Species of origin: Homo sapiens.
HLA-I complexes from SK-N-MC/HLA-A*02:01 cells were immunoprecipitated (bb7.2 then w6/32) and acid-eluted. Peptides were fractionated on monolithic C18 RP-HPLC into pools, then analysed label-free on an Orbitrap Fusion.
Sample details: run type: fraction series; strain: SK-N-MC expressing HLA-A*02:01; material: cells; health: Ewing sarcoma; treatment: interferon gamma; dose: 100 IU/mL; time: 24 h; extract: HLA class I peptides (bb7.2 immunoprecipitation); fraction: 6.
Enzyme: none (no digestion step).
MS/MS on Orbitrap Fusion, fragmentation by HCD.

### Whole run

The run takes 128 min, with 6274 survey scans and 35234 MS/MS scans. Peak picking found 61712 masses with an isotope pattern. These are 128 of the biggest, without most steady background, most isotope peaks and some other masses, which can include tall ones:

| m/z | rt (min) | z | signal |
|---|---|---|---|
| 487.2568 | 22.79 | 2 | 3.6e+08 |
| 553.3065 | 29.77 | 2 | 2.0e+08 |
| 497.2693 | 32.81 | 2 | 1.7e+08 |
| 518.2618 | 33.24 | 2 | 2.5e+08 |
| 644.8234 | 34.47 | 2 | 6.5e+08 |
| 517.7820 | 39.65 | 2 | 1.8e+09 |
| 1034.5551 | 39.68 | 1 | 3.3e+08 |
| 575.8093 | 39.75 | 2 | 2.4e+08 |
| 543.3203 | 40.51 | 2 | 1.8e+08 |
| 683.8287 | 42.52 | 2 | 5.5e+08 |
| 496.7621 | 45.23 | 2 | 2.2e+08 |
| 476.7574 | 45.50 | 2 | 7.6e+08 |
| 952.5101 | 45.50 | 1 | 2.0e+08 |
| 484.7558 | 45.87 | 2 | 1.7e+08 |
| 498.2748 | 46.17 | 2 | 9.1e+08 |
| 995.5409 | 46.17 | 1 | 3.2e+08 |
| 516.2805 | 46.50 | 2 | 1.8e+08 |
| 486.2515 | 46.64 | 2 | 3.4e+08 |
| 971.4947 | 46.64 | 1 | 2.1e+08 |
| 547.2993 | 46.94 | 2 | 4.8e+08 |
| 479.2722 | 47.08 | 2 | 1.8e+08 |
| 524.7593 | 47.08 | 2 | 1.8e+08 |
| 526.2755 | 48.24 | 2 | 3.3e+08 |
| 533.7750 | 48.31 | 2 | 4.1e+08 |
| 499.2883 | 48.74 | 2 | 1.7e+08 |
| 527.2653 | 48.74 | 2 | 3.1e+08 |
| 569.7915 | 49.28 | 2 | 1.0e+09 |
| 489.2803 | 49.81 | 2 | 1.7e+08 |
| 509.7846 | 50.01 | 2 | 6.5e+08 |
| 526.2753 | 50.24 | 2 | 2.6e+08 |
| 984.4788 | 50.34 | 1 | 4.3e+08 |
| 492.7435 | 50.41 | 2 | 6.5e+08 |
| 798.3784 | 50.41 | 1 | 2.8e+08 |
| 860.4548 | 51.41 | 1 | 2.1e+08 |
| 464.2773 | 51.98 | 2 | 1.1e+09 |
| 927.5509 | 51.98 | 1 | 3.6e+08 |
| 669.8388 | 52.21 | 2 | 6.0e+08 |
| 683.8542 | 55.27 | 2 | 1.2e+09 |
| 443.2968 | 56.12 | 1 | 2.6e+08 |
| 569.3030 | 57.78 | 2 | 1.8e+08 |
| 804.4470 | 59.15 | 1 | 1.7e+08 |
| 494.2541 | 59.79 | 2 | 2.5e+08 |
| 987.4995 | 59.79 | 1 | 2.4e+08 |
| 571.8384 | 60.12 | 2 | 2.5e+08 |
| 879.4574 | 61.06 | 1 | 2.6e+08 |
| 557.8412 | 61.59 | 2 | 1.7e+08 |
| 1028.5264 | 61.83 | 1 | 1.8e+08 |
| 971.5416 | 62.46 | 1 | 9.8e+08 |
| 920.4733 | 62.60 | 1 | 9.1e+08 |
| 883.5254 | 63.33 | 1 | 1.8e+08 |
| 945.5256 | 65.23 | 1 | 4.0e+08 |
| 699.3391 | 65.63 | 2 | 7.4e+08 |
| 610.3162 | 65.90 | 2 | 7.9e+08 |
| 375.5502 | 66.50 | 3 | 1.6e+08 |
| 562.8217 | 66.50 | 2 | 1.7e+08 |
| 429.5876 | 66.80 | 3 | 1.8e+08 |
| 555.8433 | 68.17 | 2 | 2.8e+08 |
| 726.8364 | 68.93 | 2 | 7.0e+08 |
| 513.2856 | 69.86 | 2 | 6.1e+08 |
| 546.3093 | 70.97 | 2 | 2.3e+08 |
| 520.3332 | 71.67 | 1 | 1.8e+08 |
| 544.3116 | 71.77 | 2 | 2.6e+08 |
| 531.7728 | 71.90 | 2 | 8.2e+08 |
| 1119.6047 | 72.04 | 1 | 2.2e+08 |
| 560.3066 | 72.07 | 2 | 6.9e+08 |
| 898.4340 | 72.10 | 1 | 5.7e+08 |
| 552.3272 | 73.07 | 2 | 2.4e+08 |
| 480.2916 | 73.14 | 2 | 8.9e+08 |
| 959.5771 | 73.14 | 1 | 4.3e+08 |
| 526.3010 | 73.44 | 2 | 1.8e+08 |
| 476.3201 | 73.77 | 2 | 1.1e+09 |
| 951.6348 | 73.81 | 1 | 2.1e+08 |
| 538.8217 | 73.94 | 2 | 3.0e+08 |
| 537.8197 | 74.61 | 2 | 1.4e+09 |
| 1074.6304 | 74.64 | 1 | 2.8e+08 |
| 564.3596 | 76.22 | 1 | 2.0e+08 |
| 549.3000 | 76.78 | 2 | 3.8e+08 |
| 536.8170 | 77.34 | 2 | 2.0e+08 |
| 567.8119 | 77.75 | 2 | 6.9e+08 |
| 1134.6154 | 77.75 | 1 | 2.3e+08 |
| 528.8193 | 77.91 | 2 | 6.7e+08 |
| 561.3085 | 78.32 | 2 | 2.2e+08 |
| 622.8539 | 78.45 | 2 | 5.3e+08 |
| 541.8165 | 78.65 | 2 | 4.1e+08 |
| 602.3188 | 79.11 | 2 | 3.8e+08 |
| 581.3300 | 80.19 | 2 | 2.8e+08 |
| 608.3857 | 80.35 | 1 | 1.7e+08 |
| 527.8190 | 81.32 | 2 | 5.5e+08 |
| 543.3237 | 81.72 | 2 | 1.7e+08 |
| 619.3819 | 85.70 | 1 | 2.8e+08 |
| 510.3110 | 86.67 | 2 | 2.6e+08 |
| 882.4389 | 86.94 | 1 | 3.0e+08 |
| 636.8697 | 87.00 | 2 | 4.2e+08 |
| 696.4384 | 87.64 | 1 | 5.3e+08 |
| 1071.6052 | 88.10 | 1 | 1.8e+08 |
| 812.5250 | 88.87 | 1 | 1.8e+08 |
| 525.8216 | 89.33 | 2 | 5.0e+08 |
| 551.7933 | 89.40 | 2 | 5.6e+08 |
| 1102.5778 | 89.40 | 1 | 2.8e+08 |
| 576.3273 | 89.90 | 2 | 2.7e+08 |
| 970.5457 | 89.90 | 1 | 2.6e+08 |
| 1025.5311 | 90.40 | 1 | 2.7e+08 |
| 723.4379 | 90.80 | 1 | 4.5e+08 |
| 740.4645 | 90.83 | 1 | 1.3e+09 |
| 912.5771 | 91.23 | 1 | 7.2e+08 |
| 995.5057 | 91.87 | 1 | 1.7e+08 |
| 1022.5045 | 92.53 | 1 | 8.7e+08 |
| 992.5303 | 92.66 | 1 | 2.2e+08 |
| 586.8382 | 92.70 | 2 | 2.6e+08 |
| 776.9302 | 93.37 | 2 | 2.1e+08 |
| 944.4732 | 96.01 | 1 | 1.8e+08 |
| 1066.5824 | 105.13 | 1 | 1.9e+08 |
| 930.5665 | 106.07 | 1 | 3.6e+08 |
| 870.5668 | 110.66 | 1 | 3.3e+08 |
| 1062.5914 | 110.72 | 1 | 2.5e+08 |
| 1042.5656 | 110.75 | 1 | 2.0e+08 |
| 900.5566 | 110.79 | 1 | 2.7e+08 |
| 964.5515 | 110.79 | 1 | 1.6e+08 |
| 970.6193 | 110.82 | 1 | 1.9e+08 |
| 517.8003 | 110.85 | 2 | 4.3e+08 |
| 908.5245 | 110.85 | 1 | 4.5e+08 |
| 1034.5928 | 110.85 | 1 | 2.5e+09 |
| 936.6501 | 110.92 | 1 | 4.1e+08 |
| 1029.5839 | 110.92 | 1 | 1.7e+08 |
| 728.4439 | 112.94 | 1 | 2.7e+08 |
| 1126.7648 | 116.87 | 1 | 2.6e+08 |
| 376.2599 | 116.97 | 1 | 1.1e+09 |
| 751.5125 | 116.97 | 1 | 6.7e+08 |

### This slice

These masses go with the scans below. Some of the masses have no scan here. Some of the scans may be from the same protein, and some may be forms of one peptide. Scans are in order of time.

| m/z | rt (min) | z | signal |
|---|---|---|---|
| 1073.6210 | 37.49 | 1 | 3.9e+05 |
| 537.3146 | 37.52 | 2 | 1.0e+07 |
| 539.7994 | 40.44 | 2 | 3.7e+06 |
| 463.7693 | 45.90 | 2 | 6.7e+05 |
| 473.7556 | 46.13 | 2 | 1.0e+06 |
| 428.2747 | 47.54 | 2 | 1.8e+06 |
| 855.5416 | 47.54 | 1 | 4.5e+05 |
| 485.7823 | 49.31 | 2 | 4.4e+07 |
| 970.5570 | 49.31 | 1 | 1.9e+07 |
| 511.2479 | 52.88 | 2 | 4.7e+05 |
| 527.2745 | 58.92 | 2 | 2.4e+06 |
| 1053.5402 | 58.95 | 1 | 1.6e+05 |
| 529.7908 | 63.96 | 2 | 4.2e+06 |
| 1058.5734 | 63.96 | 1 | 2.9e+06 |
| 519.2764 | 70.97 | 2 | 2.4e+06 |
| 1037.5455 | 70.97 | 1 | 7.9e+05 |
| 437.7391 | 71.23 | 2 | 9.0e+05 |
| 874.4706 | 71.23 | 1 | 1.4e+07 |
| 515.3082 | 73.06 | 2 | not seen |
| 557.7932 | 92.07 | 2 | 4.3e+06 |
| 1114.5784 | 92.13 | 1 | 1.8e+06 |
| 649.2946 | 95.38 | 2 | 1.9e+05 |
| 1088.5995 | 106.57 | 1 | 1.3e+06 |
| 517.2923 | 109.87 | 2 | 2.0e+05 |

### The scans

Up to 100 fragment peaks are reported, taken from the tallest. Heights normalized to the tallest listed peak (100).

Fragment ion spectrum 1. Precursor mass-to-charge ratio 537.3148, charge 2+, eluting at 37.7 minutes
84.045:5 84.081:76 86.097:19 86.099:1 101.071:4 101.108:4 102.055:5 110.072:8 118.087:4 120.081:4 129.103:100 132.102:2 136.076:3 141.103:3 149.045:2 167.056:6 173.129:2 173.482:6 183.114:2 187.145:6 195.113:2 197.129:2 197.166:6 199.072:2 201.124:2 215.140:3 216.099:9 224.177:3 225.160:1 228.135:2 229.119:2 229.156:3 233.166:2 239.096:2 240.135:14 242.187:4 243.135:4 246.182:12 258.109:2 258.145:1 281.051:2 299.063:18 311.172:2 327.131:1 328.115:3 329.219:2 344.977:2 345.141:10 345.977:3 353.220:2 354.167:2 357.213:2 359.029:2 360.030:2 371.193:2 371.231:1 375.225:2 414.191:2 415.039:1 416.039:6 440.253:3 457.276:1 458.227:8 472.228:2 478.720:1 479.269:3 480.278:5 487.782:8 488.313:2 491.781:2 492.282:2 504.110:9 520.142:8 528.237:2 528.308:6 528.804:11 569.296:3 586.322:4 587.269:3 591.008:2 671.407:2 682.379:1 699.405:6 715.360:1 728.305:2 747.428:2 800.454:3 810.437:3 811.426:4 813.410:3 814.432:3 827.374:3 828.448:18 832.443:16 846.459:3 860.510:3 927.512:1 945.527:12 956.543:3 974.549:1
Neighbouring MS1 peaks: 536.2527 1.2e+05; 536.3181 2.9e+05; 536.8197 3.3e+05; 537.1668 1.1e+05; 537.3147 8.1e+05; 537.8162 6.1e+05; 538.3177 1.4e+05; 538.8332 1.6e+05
Fragment matches:
84.045 → Imm-E-H2O
84.081 → Imm-K-NH3
86.097 → Imm-L/I
101.071 → Imm-Q
101.108 → a_1
102.055 → Imm-E
118.087 → y_1
224.177 → b_2-H2O
225.160 → b_2-NH3
229.156 → y_2-NH3
242.187 → b_2
246.182 → y_2
327.131 → int SQE-H2O
329.219 → b_3
345.141 → int SQE
353.220 → int LEK-H2O
357.213 → y_3-H2O
371.193 → int QEL
371.231 → int LEK
375.225 → y_3
440.253 → b_4-NH3
457.276 → b_4
458.227 → int LSQE
488.313 → y_4
528.308 → prec-H2O²⁺
528.804 → prec-NH3²⁺
569.296 → b_5-NH3
586.322 → b_5
671.407 → a_6
682.379 → b_6-NH3
699.405 → b_6
800.454 → a_7
810.437 → b_7-H2O
811.426 → b_7-NH3
814.432 → y_7-H2O
828.448 → b_7
832.443 → y_7
927.512 → y_8-H2O
945.527 → y_8
956.543 → b_8
Ranking:
* KLSQELEKV (confidence 99%)
From: Protein Daple (CCDC88C, Q9P219)

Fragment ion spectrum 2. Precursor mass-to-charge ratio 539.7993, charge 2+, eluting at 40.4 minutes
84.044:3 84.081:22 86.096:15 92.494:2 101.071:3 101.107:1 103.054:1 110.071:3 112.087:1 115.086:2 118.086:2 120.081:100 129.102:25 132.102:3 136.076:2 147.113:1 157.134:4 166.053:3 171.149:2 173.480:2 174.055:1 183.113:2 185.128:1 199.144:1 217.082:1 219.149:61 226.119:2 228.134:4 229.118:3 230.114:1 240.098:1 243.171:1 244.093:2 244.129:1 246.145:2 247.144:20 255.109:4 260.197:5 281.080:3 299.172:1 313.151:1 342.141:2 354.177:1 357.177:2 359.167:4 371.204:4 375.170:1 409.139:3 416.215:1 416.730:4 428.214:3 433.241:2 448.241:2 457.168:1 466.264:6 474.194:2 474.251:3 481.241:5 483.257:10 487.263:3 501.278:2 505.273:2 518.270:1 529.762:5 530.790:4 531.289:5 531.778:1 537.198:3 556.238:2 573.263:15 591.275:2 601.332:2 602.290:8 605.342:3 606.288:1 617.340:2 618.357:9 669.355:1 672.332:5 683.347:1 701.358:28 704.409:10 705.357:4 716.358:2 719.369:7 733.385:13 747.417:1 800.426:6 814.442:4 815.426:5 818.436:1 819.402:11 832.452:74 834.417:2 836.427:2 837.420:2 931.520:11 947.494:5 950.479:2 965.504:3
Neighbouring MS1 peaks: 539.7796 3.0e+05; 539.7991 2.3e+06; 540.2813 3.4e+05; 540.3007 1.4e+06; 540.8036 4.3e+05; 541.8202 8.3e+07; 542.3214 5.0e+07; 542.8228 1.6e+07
Fragment matches:
84.081 → Imm-K-NH3
86.096 → Imm-L/I
101.107 → Imm-K
112.087 → Imm-R-NH3
120.081 → Imm-F
132.102 → y_1
171.149 → int VV-CO
199.144 → int VV
219.149 → a_2
243.171 → y_2-NH3
244.129 → int DK
247.144 → b_2
260.197 → y_2
359.167 → int DRS
371.204 → int VDR
416.730 → y_7²⁺
466.264 → y_8²⁺
474.194 → int DRSD
474.251 → b_8²⁺
487.263 → int RSDK
530.790 → prec-H2O²⁺
531.289 → prec-NH3²⁺
601.332 → y_5-NH3
617.340 → b_5
618.357 → y_5
716.358 → y_6-NH3
733.385 → y_6
814.442 → y_7-H2O
815.426 → y_7-NH3
819.402 → b_7
832.452 → y_7
931.520 → y_8
947.494 → b_8
Ranking:
* FVVDRSDKL (confidence 99%)
From: AT-rich interactive domain-containing protein 1B (ARID1B, Q8NFD5)

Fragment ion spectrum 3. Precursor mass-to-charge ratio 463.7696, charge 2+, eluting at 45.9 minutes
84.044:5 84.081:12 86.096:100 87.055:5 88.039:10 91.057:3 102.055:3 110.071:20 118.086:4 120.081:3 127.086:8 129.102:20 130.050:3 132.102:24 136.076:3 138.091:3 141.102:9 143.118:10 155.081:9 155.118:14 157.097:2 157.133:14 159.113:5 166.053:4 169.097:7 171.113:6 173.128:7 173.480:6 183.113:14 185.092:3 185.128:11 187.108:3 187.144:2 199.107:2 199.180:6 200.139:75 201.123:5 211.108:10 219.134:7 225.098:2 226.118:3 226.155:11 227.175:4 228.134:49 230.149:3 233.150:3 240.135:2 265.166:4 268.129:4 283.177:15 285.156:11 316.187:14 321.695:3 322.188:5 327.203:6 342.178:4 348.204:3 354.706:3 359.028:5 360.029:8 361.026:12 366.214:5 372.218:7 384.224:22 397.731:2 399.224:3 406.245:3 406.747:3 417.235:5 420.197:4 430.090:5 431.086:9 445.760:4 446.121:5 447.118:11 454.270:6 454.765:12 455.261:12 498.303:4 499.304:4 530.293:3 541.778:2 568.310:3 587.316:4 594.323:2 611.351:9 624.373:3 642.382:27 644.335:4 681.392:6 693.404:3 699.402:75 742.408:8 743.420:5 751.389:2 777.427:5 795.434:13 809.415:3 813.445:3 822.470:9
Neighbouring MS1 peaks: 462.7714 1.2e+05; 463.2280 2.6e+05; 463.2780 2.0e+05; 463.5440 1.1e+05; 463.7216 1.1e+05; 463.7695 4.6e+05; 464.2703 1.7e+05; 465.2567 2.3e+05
Fragment matches:
84.081 → Imm-K-NH3
86.096 → Imm-L/I
87.055 → a_1
127.086 → int GP-CO
132.102 → y_1
143.118 → int LG-CO
155.081 → int GP
157.097 → int PS-CO
171.113 → int LG
185.092 → int PS
199.107 → int TP
200.139 → a_2
201.123 → y_2-H2O
211.108 → b_2-NH3
219.134 → y_2
226.155 → int PK
228.134 → b_2
230.149 → int KT
268.129 → b_3-NH3
283.177 → int GPK
285.156 → b_3
316.187 → y_3
321.695 → y_6²⁺
327.203 → int PKT
354.706 → b_7²⁺
384.224 → int GPKT
399.224 → y_4-H2O
406.747 → y_8²⁺
417.235 → y_4
454.765 → prec-H2O²⁺
455.261 → prec-NH3²⁺
594.323 → b_6-NH3
611.351 → b_6
624.373 → y_6-H2O
642.382 → y_6
681.392 → y_7-H2O
699.402 → y_7
777.427 → b_8-H2O
795.434 → b_8
Ranking:
* NLGPKTPSL (confidence 99%)
From: Fibroblast growth factor receptor substrate 2 (FRS2, Q8WU20)

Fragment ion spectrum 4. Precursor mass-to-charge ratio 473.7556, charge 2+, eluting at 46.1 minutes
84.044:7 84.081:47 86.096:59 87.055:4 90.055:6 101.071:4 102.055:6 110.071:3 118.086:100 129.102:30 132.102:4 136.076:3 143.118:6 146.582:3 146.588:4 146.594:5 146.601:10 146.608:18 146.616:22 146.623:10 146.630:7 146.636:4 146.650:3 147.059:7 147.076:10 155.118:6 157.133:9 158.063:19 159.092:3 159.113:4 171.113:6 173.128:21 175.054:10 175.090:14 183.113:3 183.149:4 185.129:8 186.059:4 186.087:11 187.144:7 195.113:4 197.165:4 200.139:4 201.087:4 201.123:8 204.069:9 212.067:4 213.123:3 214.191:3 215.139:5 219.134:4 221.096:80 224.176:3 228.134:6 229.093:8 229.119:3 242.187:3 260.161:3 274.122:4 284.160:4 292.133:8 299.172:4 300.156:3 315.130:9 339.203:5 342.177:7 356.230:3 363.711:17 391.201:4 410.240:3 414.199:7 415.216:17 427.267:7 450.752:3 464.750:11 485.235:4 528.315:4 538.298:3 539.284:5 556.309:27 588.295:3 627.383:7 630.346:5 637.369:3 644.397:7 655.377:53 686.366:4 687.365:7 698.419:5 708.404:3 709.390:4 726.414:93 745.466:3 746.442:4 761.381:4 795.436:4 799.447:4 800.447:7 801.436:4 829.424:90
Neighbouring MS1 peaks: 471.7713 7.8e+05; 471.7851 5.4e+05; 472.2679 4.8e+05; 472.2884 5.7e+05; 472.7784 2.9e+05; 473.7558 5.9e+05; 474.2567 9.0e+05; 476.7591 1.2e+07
Fragment matches:
84.044 → Imm-E-H2O
84.081 → Imm-K-NH3
86.096 → Imm-L/I
87.055 → Imm-N
102.055 → Imm-E
118.086 → y_1
143.118 → int VA-CO
147.059 → int AC-CO
171.113 → int VA
175.054 → int AC
186.087 → int NA
200.139 → int LN-CO
201.087 → int AE
201.123 → int EV-CO
214.191 → a_2
221.096 → y_2
224.176 → b_2-H2O
228.134 → int LN
229.119 → int EV
242.187 → b_2
274.122 → y_3-H2O
292.133 → y_3
299.172 → int LNA
300.156 → int AEV
315.130 → int NAE
339.203 → b_3-NH3
356.230 → b_3
363.711 → b_7²⁺
391.201 → y_4
410.240 → b_4-NH3
414.199 → int NAEV
415.216 → b_8²⁺
427.267 → b_4
464.750 → prec-H2O²⁺
528.315 → a_5
538.298 → b_5-H2O
539.284 → b_5-NH3
556.309 → b_5
627.383 → a_6
637.369 → b_6-H2O
655.377 → b_6
698.419 → a_7
708.404 → b_7-H2O
709.390 → b_7-NH3
726.414 → b_7
829.424 → b_8
Ranking:
* KLNAEVACV (confidence 99%)
From: General transcription factor II-I repeat domain-containing protein 1 (GTF2IRD1, Q9UHL9)

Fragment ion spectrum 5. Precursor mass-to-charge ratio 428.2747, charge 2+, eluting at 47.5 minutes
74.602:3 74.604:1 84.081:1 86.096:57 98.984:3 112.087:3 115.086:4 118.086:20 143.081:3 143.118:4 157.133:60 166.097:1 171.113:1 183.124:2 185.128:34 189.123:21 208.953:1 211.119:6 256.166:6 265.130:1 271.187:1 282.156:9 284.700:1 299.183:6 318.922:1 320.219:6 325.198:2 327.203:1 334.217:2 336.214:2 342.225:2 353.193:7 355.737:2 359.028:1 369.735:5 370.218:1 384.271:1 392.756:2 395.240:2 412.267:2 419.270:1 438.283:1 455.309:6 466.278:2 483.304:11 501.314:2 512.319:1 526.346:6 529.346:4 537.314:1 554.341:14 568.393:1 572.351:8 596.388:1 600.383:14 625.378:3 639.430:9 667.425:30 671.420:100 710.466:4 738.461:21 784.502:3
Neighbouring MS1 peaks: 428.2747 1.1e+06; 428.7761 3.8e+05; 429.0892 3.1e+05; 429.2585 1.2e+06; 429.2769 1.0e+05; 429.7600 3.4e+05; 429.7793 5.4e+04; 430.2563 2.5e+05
Fragment matches:
86.096 → Imm-L/I
112.087 → Imm-R-NH3
115.086 → int AA-CO
118.086 → y_1
143.081 → int AA
157.133 → a_2
171.113 → y_2-H2O
185.128 → b_2
189.123 → y_2
256.166 → b_3
299.183 → int AAR
327.203 → b_4
334.217 → b_7²⁺
336.214 → y_7²⁺
369.735 → b_8²⁺
370.218 → int AARA
392.756 → y_8²⁺
412.267 → int LAAR
419.270 → prec-H2O²⁺
455.309 → a_5
466.278 → b_5-NH3
483.304 → b_5
512.319 → y_5-NH3
526.346 → a_6
529.346 → y_5
537.314 → b_6-NH3
554.341 → b_6
600.383 → y_6
639.430 → a_7
667.425 → b_7
671.420 → y_7
710.466 → a_8
738.461 → b_8
784.502 → y_8
Ranking:
* ALAARAIAV (confidence 99%)
From: AT-rich interactive domain-containing protein 1B (ARID1B, Q8NFD5)

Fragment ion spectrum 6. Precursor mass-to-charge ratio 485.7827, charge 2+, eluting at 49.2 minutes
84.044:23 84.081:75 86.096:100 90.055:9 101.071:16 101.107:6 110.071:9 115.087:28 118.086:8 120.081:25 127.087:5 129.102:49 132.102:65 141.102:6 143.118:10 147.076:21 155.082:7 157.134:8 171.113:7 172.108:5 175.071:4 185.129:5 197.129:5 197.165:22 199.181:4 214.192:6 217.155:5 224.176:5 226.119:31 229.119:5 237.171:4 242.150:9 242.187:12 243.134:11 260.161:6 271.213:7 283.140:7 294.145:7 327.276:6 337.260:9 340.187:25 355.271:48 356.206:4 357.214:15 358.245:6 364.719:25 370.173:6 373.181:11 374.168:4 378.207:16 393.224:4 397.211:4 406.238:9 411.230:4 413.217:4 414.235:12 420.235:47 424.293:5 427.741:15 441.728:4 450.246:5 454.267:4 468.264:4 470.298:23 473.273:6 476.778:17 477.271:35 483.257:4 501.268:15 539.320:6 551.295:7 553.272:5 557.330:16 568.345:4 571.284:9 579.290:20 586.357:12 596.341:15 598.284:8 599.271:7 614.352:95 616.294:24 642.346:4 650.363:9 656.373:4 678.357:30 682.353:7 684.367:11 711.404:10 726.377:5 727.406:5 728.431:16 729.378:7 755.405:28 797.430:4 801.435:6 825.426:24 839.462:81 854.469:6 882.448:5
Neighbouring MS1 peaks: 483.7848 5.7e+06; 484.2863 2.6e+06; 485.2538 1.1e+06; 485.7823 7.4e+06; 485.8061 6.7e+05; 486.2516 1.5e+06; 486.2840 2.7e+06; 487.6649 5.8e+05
Fragment matches:
84.044 → Imm-Q-NH3
84.081 → Imm-K-NH3
86.096 → Imm-L/I
101.071 → Imm-Q
101.107 → a_1
127.087 → int GP-CO
132.102 → y_1
155.082 → int GP
214.192 → a_2
224.176 → b_2-H2O
226.119 → int PQ
229.119 → int ID
242.150 → y_2-H2O
242.187 → b_2
243.134 → y_2-NH3
260.161 → y_2
283.140 → int GPQ
327.276 → a_3
337.260 → b_3-H2O
340.187 → y_3-NH3
355.271 → b_3
356.206 → b_7²⁺
357.214 → y_3
370.173 → int SGPQ
397.211 → y_4-NH3
411.230 → b_8-H2O²⁺
414.235 → y_4
420.235 → b_8²⁺
470.298 → b_4
476.778 → prec-H2O²⁺
477.271 → prec-NH3²⁺
483.257 → y_5-H2O
501.268 → y_5
539.320 → b_5-H2O
557.330 → b_5
586.357 → a_6
596.341 → b_6-H2O
598.284 → y_6-H2O
599.271 → y_6-NH3
614.352 → b_6
616.294 → y_6
711.404 → b_7
729.378 → y_7
839.462 → b_8
Ranking:
* KIIDSGPQL (confidence 99%)
From: Protein FAM91A1 (FAM91A1, Q658Y4)

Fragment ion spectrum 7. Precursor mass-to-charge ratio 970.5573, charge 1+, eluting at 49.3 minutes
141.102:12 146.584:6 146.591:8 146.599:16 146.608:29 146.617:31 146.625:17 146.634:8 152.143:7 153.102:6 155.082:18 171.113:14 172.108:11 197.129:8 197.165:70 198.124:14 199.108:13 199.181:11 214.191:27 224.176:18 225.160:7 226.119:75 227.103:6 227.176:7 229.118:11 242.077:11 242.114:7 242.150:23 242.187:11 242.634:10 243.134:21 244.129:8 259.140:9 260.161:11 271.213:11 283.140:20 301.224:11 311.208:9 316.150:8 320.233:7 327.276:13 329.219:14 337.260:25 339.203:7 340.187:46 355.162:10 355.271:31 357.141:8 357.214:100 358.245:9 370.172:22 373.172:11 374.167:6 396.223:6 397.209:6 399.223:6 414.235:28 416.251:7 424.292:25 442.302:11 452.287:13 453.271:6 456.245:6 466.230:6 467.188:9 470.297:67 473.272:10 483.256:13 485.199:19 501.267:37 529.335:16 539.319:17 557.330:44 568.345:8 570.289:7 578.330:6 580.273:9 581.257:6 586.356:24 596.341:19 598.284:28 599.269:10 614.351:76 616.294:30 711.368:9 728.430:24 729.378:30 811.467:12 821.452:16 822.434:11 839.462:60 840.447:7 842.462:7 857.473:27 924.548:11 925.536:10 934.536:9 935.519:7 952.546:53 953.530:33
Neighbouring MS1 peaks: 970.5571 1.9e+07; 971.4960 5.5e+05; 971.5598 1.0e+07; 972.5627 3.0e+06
Same neutral mass as scan 6, at another charge and at about the same time. The peaks in common include scan 6's b_6, b_8, y_2, y_3, y_4, y_5, y_6 and y_7.
Fragment matches:
155.082 → int GP
198.124 → int PQ-CO
199.181 → int II-CO
214.191 → a_2
226.119 → int PQ
227.176 → int II
229.118 → int ID
242.114 → int SGP
242.150 → y_2-H2O
242.187 → b_2
260.161 → y_2
283.140 → int GPQ
316.150 → int IDS
327.276 → a_3
339.203 → y_3-H2O
355.271 → b_3
357.141 → int DSGP
357.214 → y_3
370.172 → int SGPQ
373.172 → int IDSG
396.223 → y_4-H2O
397.209 → y_4-NH3
414.235 → y_4
442.302 → a_4
452.287 → b_4-H2O
453.271 → b_4-NH3
470.297 → b_4
483.256 → y_5-H2O
501.267 → y_5
529.335 → a_5
539.319 → b_5-H2O
557.330 → b_5
586.356 → a_6
596.341 → b_6-H2O
598.284 → y_6-H2O
599.269 → y_6-NH3
614.351 → b_6
616.294 → y_6
711.368 → y_7-H2O
729.378 → y_7
811.467 → a_8
821.452 → b_8-H2O
822.434 → b_8-NH3
839.462 → b_8
842.462 → y_8
952.546 → prec-H2O
953.530 → prec-NH3
Ranking:
* KIIDSGPQL (confidence 99%)
From: Protein FAM91A1 (FAM91A1, Q658Y4)

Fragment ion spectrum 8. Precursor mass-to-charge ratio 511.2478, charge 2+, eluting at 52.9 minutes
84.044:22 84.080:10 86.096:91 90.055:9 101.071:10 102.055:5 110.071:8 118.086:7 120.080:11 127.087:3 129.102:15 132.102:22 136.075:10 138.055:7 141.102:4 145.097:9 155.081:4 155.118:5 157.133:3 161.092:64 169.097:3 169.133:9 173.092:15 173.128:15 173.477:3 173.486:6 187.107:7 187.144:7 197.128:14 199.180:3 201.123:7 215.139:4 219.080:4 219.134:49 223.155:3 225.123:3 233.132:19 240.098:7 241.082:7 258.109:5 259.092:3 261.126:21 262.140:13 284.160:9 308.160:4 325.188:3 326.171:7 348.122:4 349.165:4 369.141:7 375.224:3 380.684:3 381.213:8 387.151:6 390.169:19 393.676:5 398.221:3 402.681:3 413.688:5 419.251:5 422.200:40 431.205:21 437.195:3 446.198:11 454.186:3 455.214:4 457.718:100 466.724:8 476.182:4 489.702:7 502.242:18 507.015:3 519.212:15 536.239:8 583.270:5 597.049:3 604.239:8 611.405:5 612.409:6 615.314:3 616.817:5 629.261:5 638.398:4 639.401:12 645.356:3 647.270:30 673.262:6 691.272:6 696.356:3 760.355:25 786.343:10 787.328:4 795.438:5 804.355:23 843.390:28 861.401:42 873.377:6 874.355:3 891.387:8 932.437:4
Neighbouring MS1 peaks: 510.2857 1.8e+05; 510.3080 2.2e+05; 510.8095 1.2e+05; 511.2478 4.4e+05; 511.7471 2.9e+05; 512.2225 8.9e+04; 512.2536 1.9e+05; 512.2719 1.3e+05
Fragment matches:
84.044 → Imm-E-H2O
86.096 → Imm-L/I
90.055 → y_1
101.071 → Imm-Q
102.055 → Imm-E
161.092 → y_2
197.128 → b_2-CH4SO
233.132 → a_2
261.126 → b_2
262.140 → y_3
326.171 → b_3-CH4SO
369.141 → int EEQ-H2O
375.224 → y_4
387.151 → int EEQ
390.169 → b_3
455.214 → b_4-CH4SO
502.242 → prec-H2O²⁺
519.212 → b_4
583.270 → b_5-CH4SO
629.261 → b_5-H2O
647.270 → b_5
696.356 → b_6-CH4SO
760.355 → b_6
843.390 → b_7-H2O
861.401 → b_7
932.437 → b_8
Ranking:
* M(ox)LEEQLTAA (confidence 99%)
From: Protein Daple (CCDC88C, Q9P219)
Another precursor seems to contribute: AM(ox)EQQSISI (2+, m/z 511.75): y_1 132.102, b_2 219.080, y_2 219.134, b_3 348.122, y_4 419.251, b_4 476.182, b_5 604.239, b_6 691.272, b_7 804.355, b_8 891.387

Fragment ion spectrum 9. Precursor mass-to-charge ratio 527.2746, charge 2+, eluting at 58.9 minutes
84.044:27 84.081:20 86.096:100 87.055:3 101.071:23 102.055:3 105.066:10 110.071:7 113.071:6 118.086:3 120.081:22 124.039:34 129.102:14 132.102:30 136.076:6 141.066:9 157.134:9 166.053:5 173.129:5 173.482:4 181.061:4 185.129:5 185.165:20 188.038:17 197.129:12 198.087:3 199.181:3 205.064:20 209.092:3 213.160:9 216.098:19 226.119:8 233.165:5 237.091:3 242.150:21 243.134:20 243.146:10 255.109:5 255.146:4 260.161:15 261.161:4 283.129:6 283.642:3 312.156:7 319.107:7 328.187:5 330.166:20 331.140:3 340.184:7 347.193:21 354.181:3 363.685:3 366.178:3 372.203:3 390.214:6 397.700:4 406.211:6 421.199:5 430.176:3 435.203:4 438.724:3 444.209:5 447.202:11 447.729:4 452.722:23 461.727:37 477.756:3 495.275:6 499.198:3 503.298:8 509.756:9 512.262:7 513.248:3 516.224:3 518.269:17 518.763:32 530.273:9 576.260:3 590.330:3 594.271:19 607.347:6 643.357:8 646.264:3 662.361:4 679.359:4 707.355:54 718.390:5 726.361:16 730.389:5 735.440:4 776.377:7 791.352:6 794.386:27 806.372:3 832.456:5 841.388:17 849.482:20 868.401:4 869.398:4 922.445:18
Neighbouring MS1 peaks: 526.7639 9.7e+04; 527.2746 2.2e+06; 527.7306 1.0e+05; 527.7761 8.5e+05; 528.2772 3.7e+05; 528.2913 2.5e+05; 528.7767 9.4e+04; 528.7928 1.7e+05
Fragment matches:
84.044 → Imm-Q-NH3
84.081 → Imm-K-NH3
86.096 → Imm-L/I
87.055 → Imm-N
101.071 → Imm-Q
120.081 → Imm-F
132.102 → y_1
141.066 → b_2-CH4SO
198.087 → int SQ-H2O
205.064 → b_2
216.098 → int SQ
233.165 → int FL-CO
242.150 → y_2-H2O
243.134 → y_2-NH3
243.146 → int NK
255.109 → b_3-CH4SO
260.161 → y_2
261.161 → int FL
319.107 → b_3
330.166 → y_3-NH3
347.193 → y_3
354.181 → b_6²⁺
390.214 → int NKF
397.700 → b_7²⁺
430.176 → b_4-NH3
447.202 → b_4
452.722 → b_8-H2O²⁺
461.727 → b_8²⁺
495.275 → prec-CH4SO²⁺
503.298 → int NKFL
518.269 → prec-H2O²⁺
518.763 → prec-NH3²⁺
530.273 → b_5-CH4SO
576.260 → b_5-H2O
594.271 → b_5
607.347 → y_5
643.357 → b_6-CH4SO
679.359 → a_6
707.355 → b_6
730.389 → b_7-CH4SO
735.440 → y_6
776.377 → b_7-H2O
794.386 → b_7
832.456 → y_7-NH3
849.482 → y_7
922.445 → b_8
Ranking:
* GM(ox)NKFLSQL (confidence 99%)
From: ATP-binding cassette sub-family E member 1 (ABCE1, P61221)
Another precursor seems to contribute: LVDPLNM(ox)HV (2+, m/z 527.27): y_1 118.086, b_2 213.160, y_2 255.146, b_3 328.187, y_4 516.224, y_6 726.361, y_7 841.388

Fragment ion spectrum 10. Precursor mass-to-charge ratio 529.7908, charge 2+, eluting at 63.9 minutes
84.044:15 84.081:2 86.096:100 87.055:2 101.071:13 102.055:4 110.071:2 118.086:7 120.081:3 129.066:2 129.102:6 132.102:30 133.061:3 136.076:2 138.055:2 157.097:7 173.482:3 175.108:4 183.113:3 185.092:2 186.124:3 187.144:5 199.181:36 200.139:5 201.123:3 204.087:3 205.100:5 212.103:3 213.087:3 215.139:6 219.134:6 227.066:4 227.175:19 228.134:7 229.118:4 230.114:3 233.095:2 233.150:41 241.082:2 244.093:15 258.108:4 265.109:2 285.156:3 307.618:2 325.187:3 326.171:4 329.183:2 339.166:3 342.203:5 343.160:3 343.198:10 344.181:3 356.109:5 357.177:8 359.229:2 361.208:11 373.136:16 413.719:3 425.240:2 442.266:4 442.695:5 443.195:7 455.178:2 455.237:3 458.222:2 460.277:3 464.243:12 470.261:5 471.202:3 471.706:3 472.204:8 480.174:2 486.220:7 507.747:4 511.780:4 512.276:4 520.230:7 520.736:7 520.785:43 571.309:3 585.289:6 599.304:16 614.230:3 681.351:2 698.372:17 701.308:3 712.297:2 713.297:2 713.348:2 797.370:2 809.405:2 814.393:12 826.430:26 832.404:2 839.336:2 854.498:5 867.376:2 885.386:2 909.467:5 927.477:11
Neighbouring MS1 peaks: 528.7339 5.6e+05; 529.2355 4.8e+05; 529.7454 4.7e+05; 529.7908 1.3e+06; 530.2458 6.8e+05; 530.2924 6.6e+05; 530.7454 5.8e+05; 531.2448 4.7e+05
Fragment matches:
84.044 → Imm-E-H2O
86.096 → Imm-L/I
101.071 → Imm-Q
102.055 → Imm-E
132.102 → y_1
199.181 → a_2
200.139 → int VQ-CO
201.123 → int ID-CO
212.103 → int QT-H2O
215.139 → y_2-H2O
227.175 → b_2
228.134 → int VQ
229.118 → int ID
230.114 → int QT
233.150 → y_2
244.093 → int DQ
258.108 → int QE
329.183 → int VQT
342.203 → b_3
343.198 → y_3-H2O
344.181 → y_3-NH3
357.177 → int IDQ
361.208 → y_3
373.136 → int DQE
442.266 → y_4-H2O
458.222 → int EVQT
460.277 → y_4
470.261 → b_4
472.204 → int DQEV
486.220 → int IDQE
520.785 → prec-H2O²⁺
571.309 → y_5-H2O
599.304 → b_5
681.351 → b_6-NH3
698.372 → b_6
809.405 → b_7-NH3
814.393 → y_7-H2O
826.430 → b_7
832.404 → y_7
909.467 → b_8-H2O
927.477 → b_8
Ranking:
* IIDQEVQTL (confidence 99%)
From: ATP-binding cassette sub-family E member 1 (ABCE1, P61221)

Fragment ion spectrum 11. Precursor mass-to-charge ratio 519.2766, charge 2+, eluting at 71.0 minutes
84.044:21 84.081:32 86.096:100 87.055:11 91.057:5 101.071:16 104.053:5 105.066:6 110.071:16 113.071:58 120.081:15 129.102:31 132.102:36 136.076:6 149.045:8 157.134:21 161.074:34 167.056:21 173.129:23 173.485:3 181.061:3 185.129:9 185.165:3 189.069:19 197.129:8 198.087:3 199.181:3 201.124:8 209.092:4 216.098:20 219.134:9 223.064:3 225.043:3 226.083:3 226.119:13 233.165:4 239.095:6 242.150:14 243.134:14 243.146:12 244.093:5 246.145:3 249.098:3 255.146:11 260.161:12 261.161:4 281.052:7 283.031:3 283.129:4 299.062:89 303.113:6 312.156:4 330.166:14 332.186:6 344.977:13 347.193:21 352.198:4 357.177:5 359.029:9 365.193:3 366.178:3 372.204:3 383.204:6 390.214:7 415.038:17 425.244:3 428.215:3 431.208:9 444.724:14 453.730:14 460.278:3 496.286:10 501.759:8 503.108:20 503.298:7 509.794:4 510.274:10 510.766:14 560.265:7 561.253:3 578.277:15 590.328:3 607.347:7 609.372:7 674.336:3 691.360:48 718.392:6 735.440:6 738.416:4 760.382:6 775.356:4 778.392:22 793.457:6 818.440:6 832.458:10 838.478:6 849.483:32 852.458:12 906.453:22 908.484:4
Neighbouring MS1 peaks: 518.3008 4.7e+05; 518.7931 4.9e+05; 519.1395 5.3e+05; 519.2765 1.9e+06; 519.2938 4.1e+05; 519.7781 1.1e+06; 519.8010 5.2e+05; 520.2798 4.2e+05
Relative to scan 9, this peptide measures about 16.00 Da lighter. The peaks in common include scan 9's y_1, y_2, y_3, y_5, y_6 and y_7. Moved by the same mass: that scan's b_2 to 189.069, b_3 to 303.113, b_4 to 431.208, b_5 to 578.277, b_6 to 691.360.
Fragment matches:
84.044 → Imm-Q-NH3
84.081 → Imm-K-NH3
86.096 → Imm-L/I
87.055 → Imm-N
101.071 → Imm-Q
104.053 → Imm-M
120.081 → Imm-F
132.102 → y_1
161.074 → a_2
173.129 → int LS-CO
189.069 → b_2
198.087 → int SQ-H2O
201.124 → int LS
216.098 → int SQ
233.165 → int FL-CO
242.150 → y_2-H2O
243.134 → y_2-NH3
243.146 → int NK
260.161 → y_2
261.161 → int FL
303.113 → b_3
330.166 → y_3-NH3
347.193 → y_3
390.214 → int NKF
425.244 → y_7²⁺
431.208 → b_4
444.724 → b_8-H2O²⁺
453.730 → b_8²⁺
460.278 → y_4
503.298 → int NKFL
510.274 → prec-H2O²⁺
510.766 → prec-NH3²⁺
560.265 → b_5-H2O
561.253 → b_5-NH3
578.277 → b_5
607.347 → y_5
674.336 → b_6-NH3
691.360 → b_6
735.440 → y_6
760.382 → b_7-H2O
778.392 → b_7
832.458 → y_7-NH3
849.483 → y_7
906.453 → b_8
Ranking:
* GMNKFLSQL (confidence 99%)
From: ATP-binding cassette sub-family E member 1 (ABCE1, P61221)

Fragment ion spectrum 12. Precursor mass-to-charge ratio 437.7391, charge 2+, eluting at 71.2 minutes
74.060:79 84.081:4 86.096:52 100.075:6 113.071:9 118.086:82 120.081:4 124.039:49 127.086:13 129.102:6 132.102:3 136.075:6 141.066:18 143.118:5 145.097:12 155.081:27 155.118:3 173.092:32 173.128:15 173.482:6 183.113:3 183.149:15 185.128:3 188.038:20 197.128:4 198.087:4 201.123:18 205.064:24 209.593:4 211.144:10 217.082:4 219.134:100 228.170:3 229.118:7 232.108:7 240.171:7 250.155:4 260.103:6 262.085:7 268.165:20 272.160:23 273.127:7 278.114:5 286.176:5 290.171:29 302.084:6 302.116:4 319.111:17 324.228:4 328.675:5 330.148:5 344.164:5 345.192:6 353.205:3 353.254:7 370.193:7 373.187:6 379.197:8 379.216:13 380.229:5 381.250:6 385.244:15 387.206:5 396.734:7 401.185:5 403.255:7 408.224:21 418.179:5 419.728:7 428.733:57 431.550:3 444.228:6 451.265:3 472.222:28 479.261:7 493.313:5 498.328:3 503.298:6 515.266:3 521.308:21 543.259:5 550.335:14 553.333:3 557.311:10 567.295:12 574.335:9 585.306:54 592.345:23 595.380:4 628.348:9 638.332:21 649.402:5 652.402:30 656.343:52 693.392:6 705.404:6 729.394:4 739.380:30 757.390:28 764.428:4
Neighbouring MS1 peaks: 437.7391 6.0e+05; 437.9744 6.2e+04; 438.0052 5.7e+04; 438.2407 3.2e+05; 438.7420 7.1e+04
Fragment matches:
74.060 → Imm-T
86.096 → Imm-L/I
100.075 → y_1-H2O
118.086 → y_1
127.086 → int GP-CO
141.066 → b_2-CH4SO
145.097 → int AT-CO
155.081 → int GP
173.092 → int AT
183.149 → int PL-CO
185.128 → int LA
198.087 → b_3-CH4SO
201.123 → y_2-H2O
205.064 → b_2
211.144 → int PL
219.134 → y_2
262.085 → b_3
268.165 → int GPL
272.160 → y_3-H2O
286.176 → int LAT
290.171 → y_3
302.116 → int M(ox)GP
324.228 → int PLL
381.250 → int GPLL
385.244 → y_4-H2O
403.255 → y_4
408.224 → b_5-CH4SO
428.733 → prec-H2O²⁺
444.228 → a_5
472.222 → b_5
498.328 → y_5-H2O
521.308 → b_6-CH4SO
557.311 → a_6
567.295 → b_6-H2O
585.306 → b_6
592.345 → b_7-CH4SO
595.380 → y_6-H2O
628.348 → a_7
638.332 → b_7-H2O
652.402 → y_7-H2O
656.343 → b_7
693.392 → b_8-CH4SO
729.394 → a_8
739.380 → b_8-H2O
757.390 → b_8
Ranking:
* GM(ox)GPLLATV (confidence 99%)
From: T-box transcription factor TBX3 (TBX3, O15119)

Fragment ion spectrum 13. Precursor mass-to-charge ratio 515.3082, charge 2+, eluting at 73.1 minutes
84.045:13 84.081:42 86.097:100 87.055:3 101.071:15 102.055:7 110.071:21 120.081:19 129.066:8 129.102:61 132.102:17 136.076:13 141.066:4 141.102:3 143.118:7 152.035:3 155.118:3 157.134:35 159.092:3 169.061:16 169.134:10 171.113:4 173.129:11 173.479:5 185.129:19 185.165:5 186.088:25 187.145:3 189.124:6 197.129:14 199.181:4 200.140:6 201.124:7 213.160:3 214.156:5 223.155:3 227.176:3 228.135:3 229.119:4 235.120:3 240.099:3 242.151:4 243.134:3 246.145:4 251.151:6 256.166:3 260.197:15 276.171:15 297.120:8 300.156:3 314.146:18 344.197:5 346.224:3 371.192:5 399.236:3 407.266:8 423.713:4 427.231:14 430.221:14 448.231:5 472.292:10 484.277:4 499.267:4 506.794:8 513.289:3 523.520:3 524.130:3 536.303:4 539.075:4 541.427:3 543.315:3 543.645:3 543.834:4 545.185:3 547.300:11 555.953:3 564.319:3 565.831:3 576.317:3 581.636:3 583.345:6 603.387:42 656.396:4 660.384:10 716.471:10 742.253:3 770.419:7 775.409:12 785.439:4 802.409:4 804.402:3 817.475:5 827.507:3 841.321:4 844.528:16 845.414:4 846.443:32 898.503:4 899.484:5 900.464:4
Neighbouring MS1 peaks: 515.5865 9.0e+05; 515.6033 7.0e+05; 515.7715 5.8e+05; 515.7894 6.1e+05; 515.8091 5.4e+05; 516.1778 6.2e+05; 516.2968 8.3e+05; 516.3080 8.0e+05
Fragment matches:
84.045 → Imm-Q-NH3
84.081 → Imm-K-NH3
86.097 → Imm-L/I
101.071 → Imm-Q
120.081 → Imm-F
132.102 → y_1
169.061 → b_2-NH3
186.088 → b_2
260.197 → y_2
297.120 → b_3-NH3
314.146 → b_3
344.197 → int PVF
399.236 → a_4
407.266 → y_3
427.231 → b_4
472.292 → int PVFK
506.794 → prec-NH3²⁺
603.387 → y_5
716.471 → y_6
770.419 → b_7
827.507 → y_7-NH3
844.528 → y_7
Ranking:
* GQQIPVFKL (confidence 99%)
From: Cytochrome c oxidase assembly factor 1 homolog (COA1, Q9GZY4)
Another precursor seems to contribute: KVDSLLENL (2+, m/z 515.79): y_2 246.145, b_5 543.315, b_6 656.396, b_7 785.439, b_8 899.484

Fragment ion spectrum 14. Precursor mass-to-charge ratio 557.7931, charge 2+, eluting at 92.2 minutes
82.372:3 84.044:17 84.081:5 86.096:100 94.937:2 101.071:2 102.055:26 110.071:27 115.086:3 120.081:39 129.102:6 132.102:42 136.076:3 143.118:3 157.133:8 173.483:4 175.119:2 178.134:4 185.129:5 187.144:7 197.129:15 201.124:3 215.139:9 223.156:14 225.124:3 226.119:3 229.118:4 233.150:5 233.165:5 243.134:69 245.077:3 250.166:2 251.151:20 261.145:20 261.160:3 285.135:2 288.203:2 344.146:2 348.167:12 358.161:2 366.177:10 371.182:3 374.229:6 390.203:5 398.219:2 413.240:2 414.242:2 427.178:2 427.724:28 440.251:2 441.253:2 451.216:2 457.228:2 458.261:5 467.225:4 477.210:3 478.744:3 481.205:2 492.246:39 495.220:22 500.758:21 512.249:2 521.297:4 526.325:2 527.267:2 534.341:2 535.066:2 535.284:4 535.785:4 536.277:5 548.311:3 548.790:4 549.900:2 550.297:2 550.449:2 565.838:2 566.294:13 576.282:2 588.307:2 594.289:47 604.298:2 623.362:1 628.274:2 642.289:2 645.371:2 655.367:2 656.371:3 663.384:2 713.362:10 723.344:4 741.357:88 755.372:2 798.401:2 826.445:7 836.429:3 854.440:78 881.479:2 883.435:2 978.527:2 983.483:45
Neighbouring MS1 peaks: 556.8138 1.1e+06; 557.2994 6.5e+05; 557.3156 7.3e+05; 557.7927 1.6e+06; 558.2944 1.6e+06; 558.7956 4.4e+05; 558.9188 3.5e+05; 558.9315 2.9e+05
Fragment matches:
84.044 → Imm-E-H2O
86.096 → Imm-L/I
102.055 → Imm-E
110.071 → Imm-H
120.081 → Imm-F
132.102 → y_1
201.124 → int LD-CO
223.156 → a_2
229.118 → int LD
233.165 → int FL-CO
243.134 → y_2-H2O
245.077 → int DE
251.151 → b_2
261.145 → y_2
261.160 → int FL
344.146 → int DEV
348.167 → b_3-H2O
358.161 → int LDE
366.177 → b_3
371.182 → b_6²⁺
374.229 → y_3
390.203 → int FLE
427.724 → b_7²⁺
457.228 → int LDEV
467.225 → a_4
477.210 → b_4-H2O
492.246 → b_8²⁺
495.220 → b_4
521.297 → y_4
548.790 → prec-H2O²⁺
566.294 → a_5
576.282 → b_5-H2O
594.289 → b_5
713.362 → a_6
723.344 → b_6-H2O
741.357 → b_6
826.445 → a_7
836.429 → b_7-H2O
854.440 → b_7
983.483 → b_8
Ranking:
* HLDEVFLEL (confidence 99%)
From: Cytochrome c oxidase assembly factor 1 homolog (COA1, Q9GZY4)
Another precursor seems to contribute: AILDIEPQTL (2+, m/z 556.81): b_2 185.129, y_2 233.150, b_4 413.240, y_4 458.261, b_5 526.325, b_6 655.367

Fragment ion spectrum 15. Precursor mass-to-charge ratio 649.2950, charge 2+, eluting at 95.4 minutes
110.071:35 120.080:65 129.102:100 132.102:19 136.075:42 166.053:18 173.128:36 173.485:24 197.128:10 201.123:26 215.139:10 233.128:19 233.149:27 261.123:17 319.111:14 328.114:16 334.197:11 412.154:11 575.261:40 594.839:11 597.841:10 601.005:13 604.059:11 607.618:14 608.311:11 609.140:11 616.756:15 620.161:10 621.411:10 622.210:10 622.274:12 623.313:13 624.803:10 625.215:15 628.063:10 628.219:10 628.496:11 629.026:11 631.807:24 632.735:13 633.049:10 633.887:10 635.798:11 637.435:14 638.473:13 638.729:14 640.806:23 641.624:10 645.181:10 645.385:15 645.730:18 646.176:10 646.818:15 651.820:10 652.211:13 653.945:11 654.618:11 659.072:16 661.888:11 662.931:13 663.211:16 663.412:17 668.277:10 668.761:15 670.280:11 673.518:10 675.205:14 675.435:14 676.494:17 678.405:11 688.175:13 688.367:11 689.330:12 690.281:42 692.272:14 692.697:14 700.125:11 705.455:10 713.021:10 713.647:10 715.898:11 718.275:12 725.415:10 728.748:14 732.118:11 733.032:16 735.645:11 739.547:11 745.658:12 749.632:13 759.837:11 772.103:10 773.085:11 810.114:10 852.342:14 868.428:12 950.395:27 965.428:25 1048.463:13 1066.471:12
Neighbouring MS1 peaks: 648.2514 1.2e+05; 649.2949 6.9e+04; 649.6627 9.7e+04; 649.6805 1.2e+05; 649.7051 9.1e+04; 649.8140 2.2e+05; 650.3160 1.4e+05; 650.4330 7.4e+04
Fragment matches:
120.080 → Imm-F
136.075 → Imm-Y
166.053 → y_1
173.128 → a_2
201.123 → b_2
412.154 → y_3-H2O
608.311 → b_5
690.281 → y_5
868.428 → b_7
950.395 → y_7
Ranking:
* SLFPYPYTYM(ox) (confidence 98%)
From: T-box transcription factor TBX3 (TBX3, O15119)

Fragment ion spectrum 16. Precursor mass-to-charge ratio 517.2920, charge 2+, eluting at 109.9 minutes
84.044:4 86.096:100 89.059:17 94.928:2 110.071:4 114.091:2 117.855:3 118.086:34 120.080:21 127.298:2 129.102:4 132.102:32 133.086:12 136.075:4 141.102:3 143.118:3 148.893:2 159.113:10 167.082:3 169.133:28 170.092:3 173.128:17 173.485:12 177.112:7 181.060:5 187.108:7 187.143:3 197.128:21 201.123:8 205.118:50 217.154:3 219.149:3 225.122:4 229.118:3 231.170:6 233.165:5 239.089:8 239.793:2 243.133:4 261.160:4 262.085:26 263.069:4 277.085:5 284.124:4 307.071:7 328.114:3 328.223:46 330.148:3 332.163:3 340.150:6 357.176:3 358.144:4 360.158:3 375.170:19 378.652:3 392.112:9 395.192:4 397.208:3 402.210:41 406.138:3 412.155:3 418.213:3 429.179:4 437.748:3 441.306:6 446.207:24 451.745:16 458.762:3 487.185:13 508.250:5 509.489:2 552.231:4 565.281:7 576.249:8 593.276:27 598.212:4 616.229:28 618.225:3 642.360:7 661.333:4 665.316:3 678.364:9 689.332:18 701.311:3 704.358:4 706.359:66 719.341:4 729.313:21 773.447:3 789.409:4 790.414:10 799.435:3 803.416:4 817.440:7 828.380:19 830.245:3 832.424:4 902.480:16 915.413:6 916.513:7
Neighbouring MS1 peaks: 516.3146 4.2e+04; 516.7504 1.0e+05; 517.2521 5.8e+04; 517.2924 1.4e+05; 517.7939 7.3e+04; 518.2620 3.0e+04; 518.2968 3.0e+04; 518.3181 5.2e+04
Fragment matches:
86.096 → Imm-L/I
114.091 → y_1-H2O
120.080 → Imm-F
132.102 → y_1
169.133 → int PV-CO
197.128 → int PV
231.170 → y_2
233.165 → int FI-CO
261.160 → int FI
262.085 → b_2
328.223 → y_3
332.163 → int M(ox)LA
358.144 → b_3-NH3
375.170 → b_3
418.213 → a_4
429.179 → b_4-NH3
441.306 → y_4
446.207 → b_4
565.281 → a_5
576.249 → b_5-NH3
593.276 → b_5
642.360 → b_6-CH4SO
678.364 → a_6
689.332 → b_6-NH3
706.359 → b_6
803.416 → b_7
902.480 → b_8
Ranking:
* NM(ox)LAFIPVL (confidence 99%)
From: NADH-ubiquinone oxidoreductase chain 2 (MT-ND2, P03891)

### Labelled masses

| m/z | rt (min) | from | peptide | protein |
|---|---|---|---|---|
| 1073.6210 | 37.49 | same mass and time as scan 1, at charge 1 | KLSQELEKV | CCDC88C |
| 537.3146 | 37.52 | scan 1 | KLSQELEKV | CCDC88C |
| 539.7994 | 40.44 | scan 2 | FVVDRSDKL | ARID1B |
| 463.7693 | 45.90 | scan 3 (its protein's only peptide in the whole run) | NLGPKTPSL | FRS2 (rests on one peptide) |
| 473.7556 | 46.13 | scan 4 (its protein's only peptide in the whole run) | KLNAEVACV | GTF2IRD1 (rests on one peptide) |
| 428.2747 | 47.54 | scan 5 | ALAARAIAV | ARID1B |
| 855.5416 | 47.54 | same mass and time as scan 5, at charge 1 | ALAARAIAV | ARID1B |
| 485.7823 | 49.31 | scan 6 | KIIDSGPQL | FAM91A1 |
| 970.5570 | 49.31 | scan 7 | KIIDSGPQL | FAM91A1 |
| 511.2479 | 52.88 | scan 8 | M(ox)LEEQLTAA | CCDC88C |
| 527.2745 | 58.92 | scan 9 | GM(ox)NKFLSQL | ABCE1 |
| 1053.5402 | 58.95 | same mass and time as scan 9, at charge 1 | GM(ox)NKFLSQL | ABCE1 |
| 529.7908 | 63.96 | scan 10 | IIDQEVQTL | ABCE1 |
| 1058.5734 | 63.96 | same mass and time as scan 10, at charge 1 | IIDQEVQTL | ABCE1 |
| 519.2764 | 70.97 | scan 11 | GMNKFLSQL | ABCE1 |
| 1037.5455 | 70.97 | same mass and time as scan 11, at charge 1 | GMNKFLSQL | ABCE1 |
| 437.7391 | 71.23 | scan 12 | GM(ox)GPLLATV | TBX3 |
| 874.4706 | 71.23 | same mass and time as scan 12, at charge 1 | GM(ox)GPLLATV | TBX3 |
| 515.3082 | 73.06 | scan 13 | GQQIPVFKL | COA1 |
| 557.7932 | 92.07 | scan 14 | HLDEVFLEL | COA1 |
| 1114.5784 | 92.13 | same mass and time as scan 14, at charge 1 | HLDEVFLEL | COA1 |
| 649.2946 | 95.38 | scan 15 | SLFPYPYTYM(ox) | TBX3 |
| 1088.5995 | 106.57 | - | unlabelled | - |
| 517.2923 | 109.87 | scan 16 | NM(ox)LAFIPVL | MT-ND2 |

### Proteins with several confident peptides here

- Scans 1 and 8: 2 peptides of Protein Daple (CCDC88C, Q9P219). These scans cover residues 365-373 and 930-938 of its 2028 residues.
- Scans 2 and 5: 2 peptides of AT-rich interactive domain-containing protein 1B (ARID1B, Q8NFD5). These scans cover residues 1868-1876 and 2213-2221 of its 2319 residues.
- Scans 9, 10 and 11: 2 peptides of ATP-binding cassette sub-family E member 1 (ABCE1, P61221). These scans cover residues 454-462 and 554-562 of its 599 residues.
- Scans 12 and 15: 2 peptides of T-box transcription factor TBX3 (TBX3, O15119). These scans cover residues 538-546 and 599-608 of its 743 residues.
- Scans 13 and 14: 2 peptides of Cytochrome c oxidase assembly factor 1 homolog (COA1, Q9GZY4). These scans cover residues 116-124 and 127-135 of its 146 residues.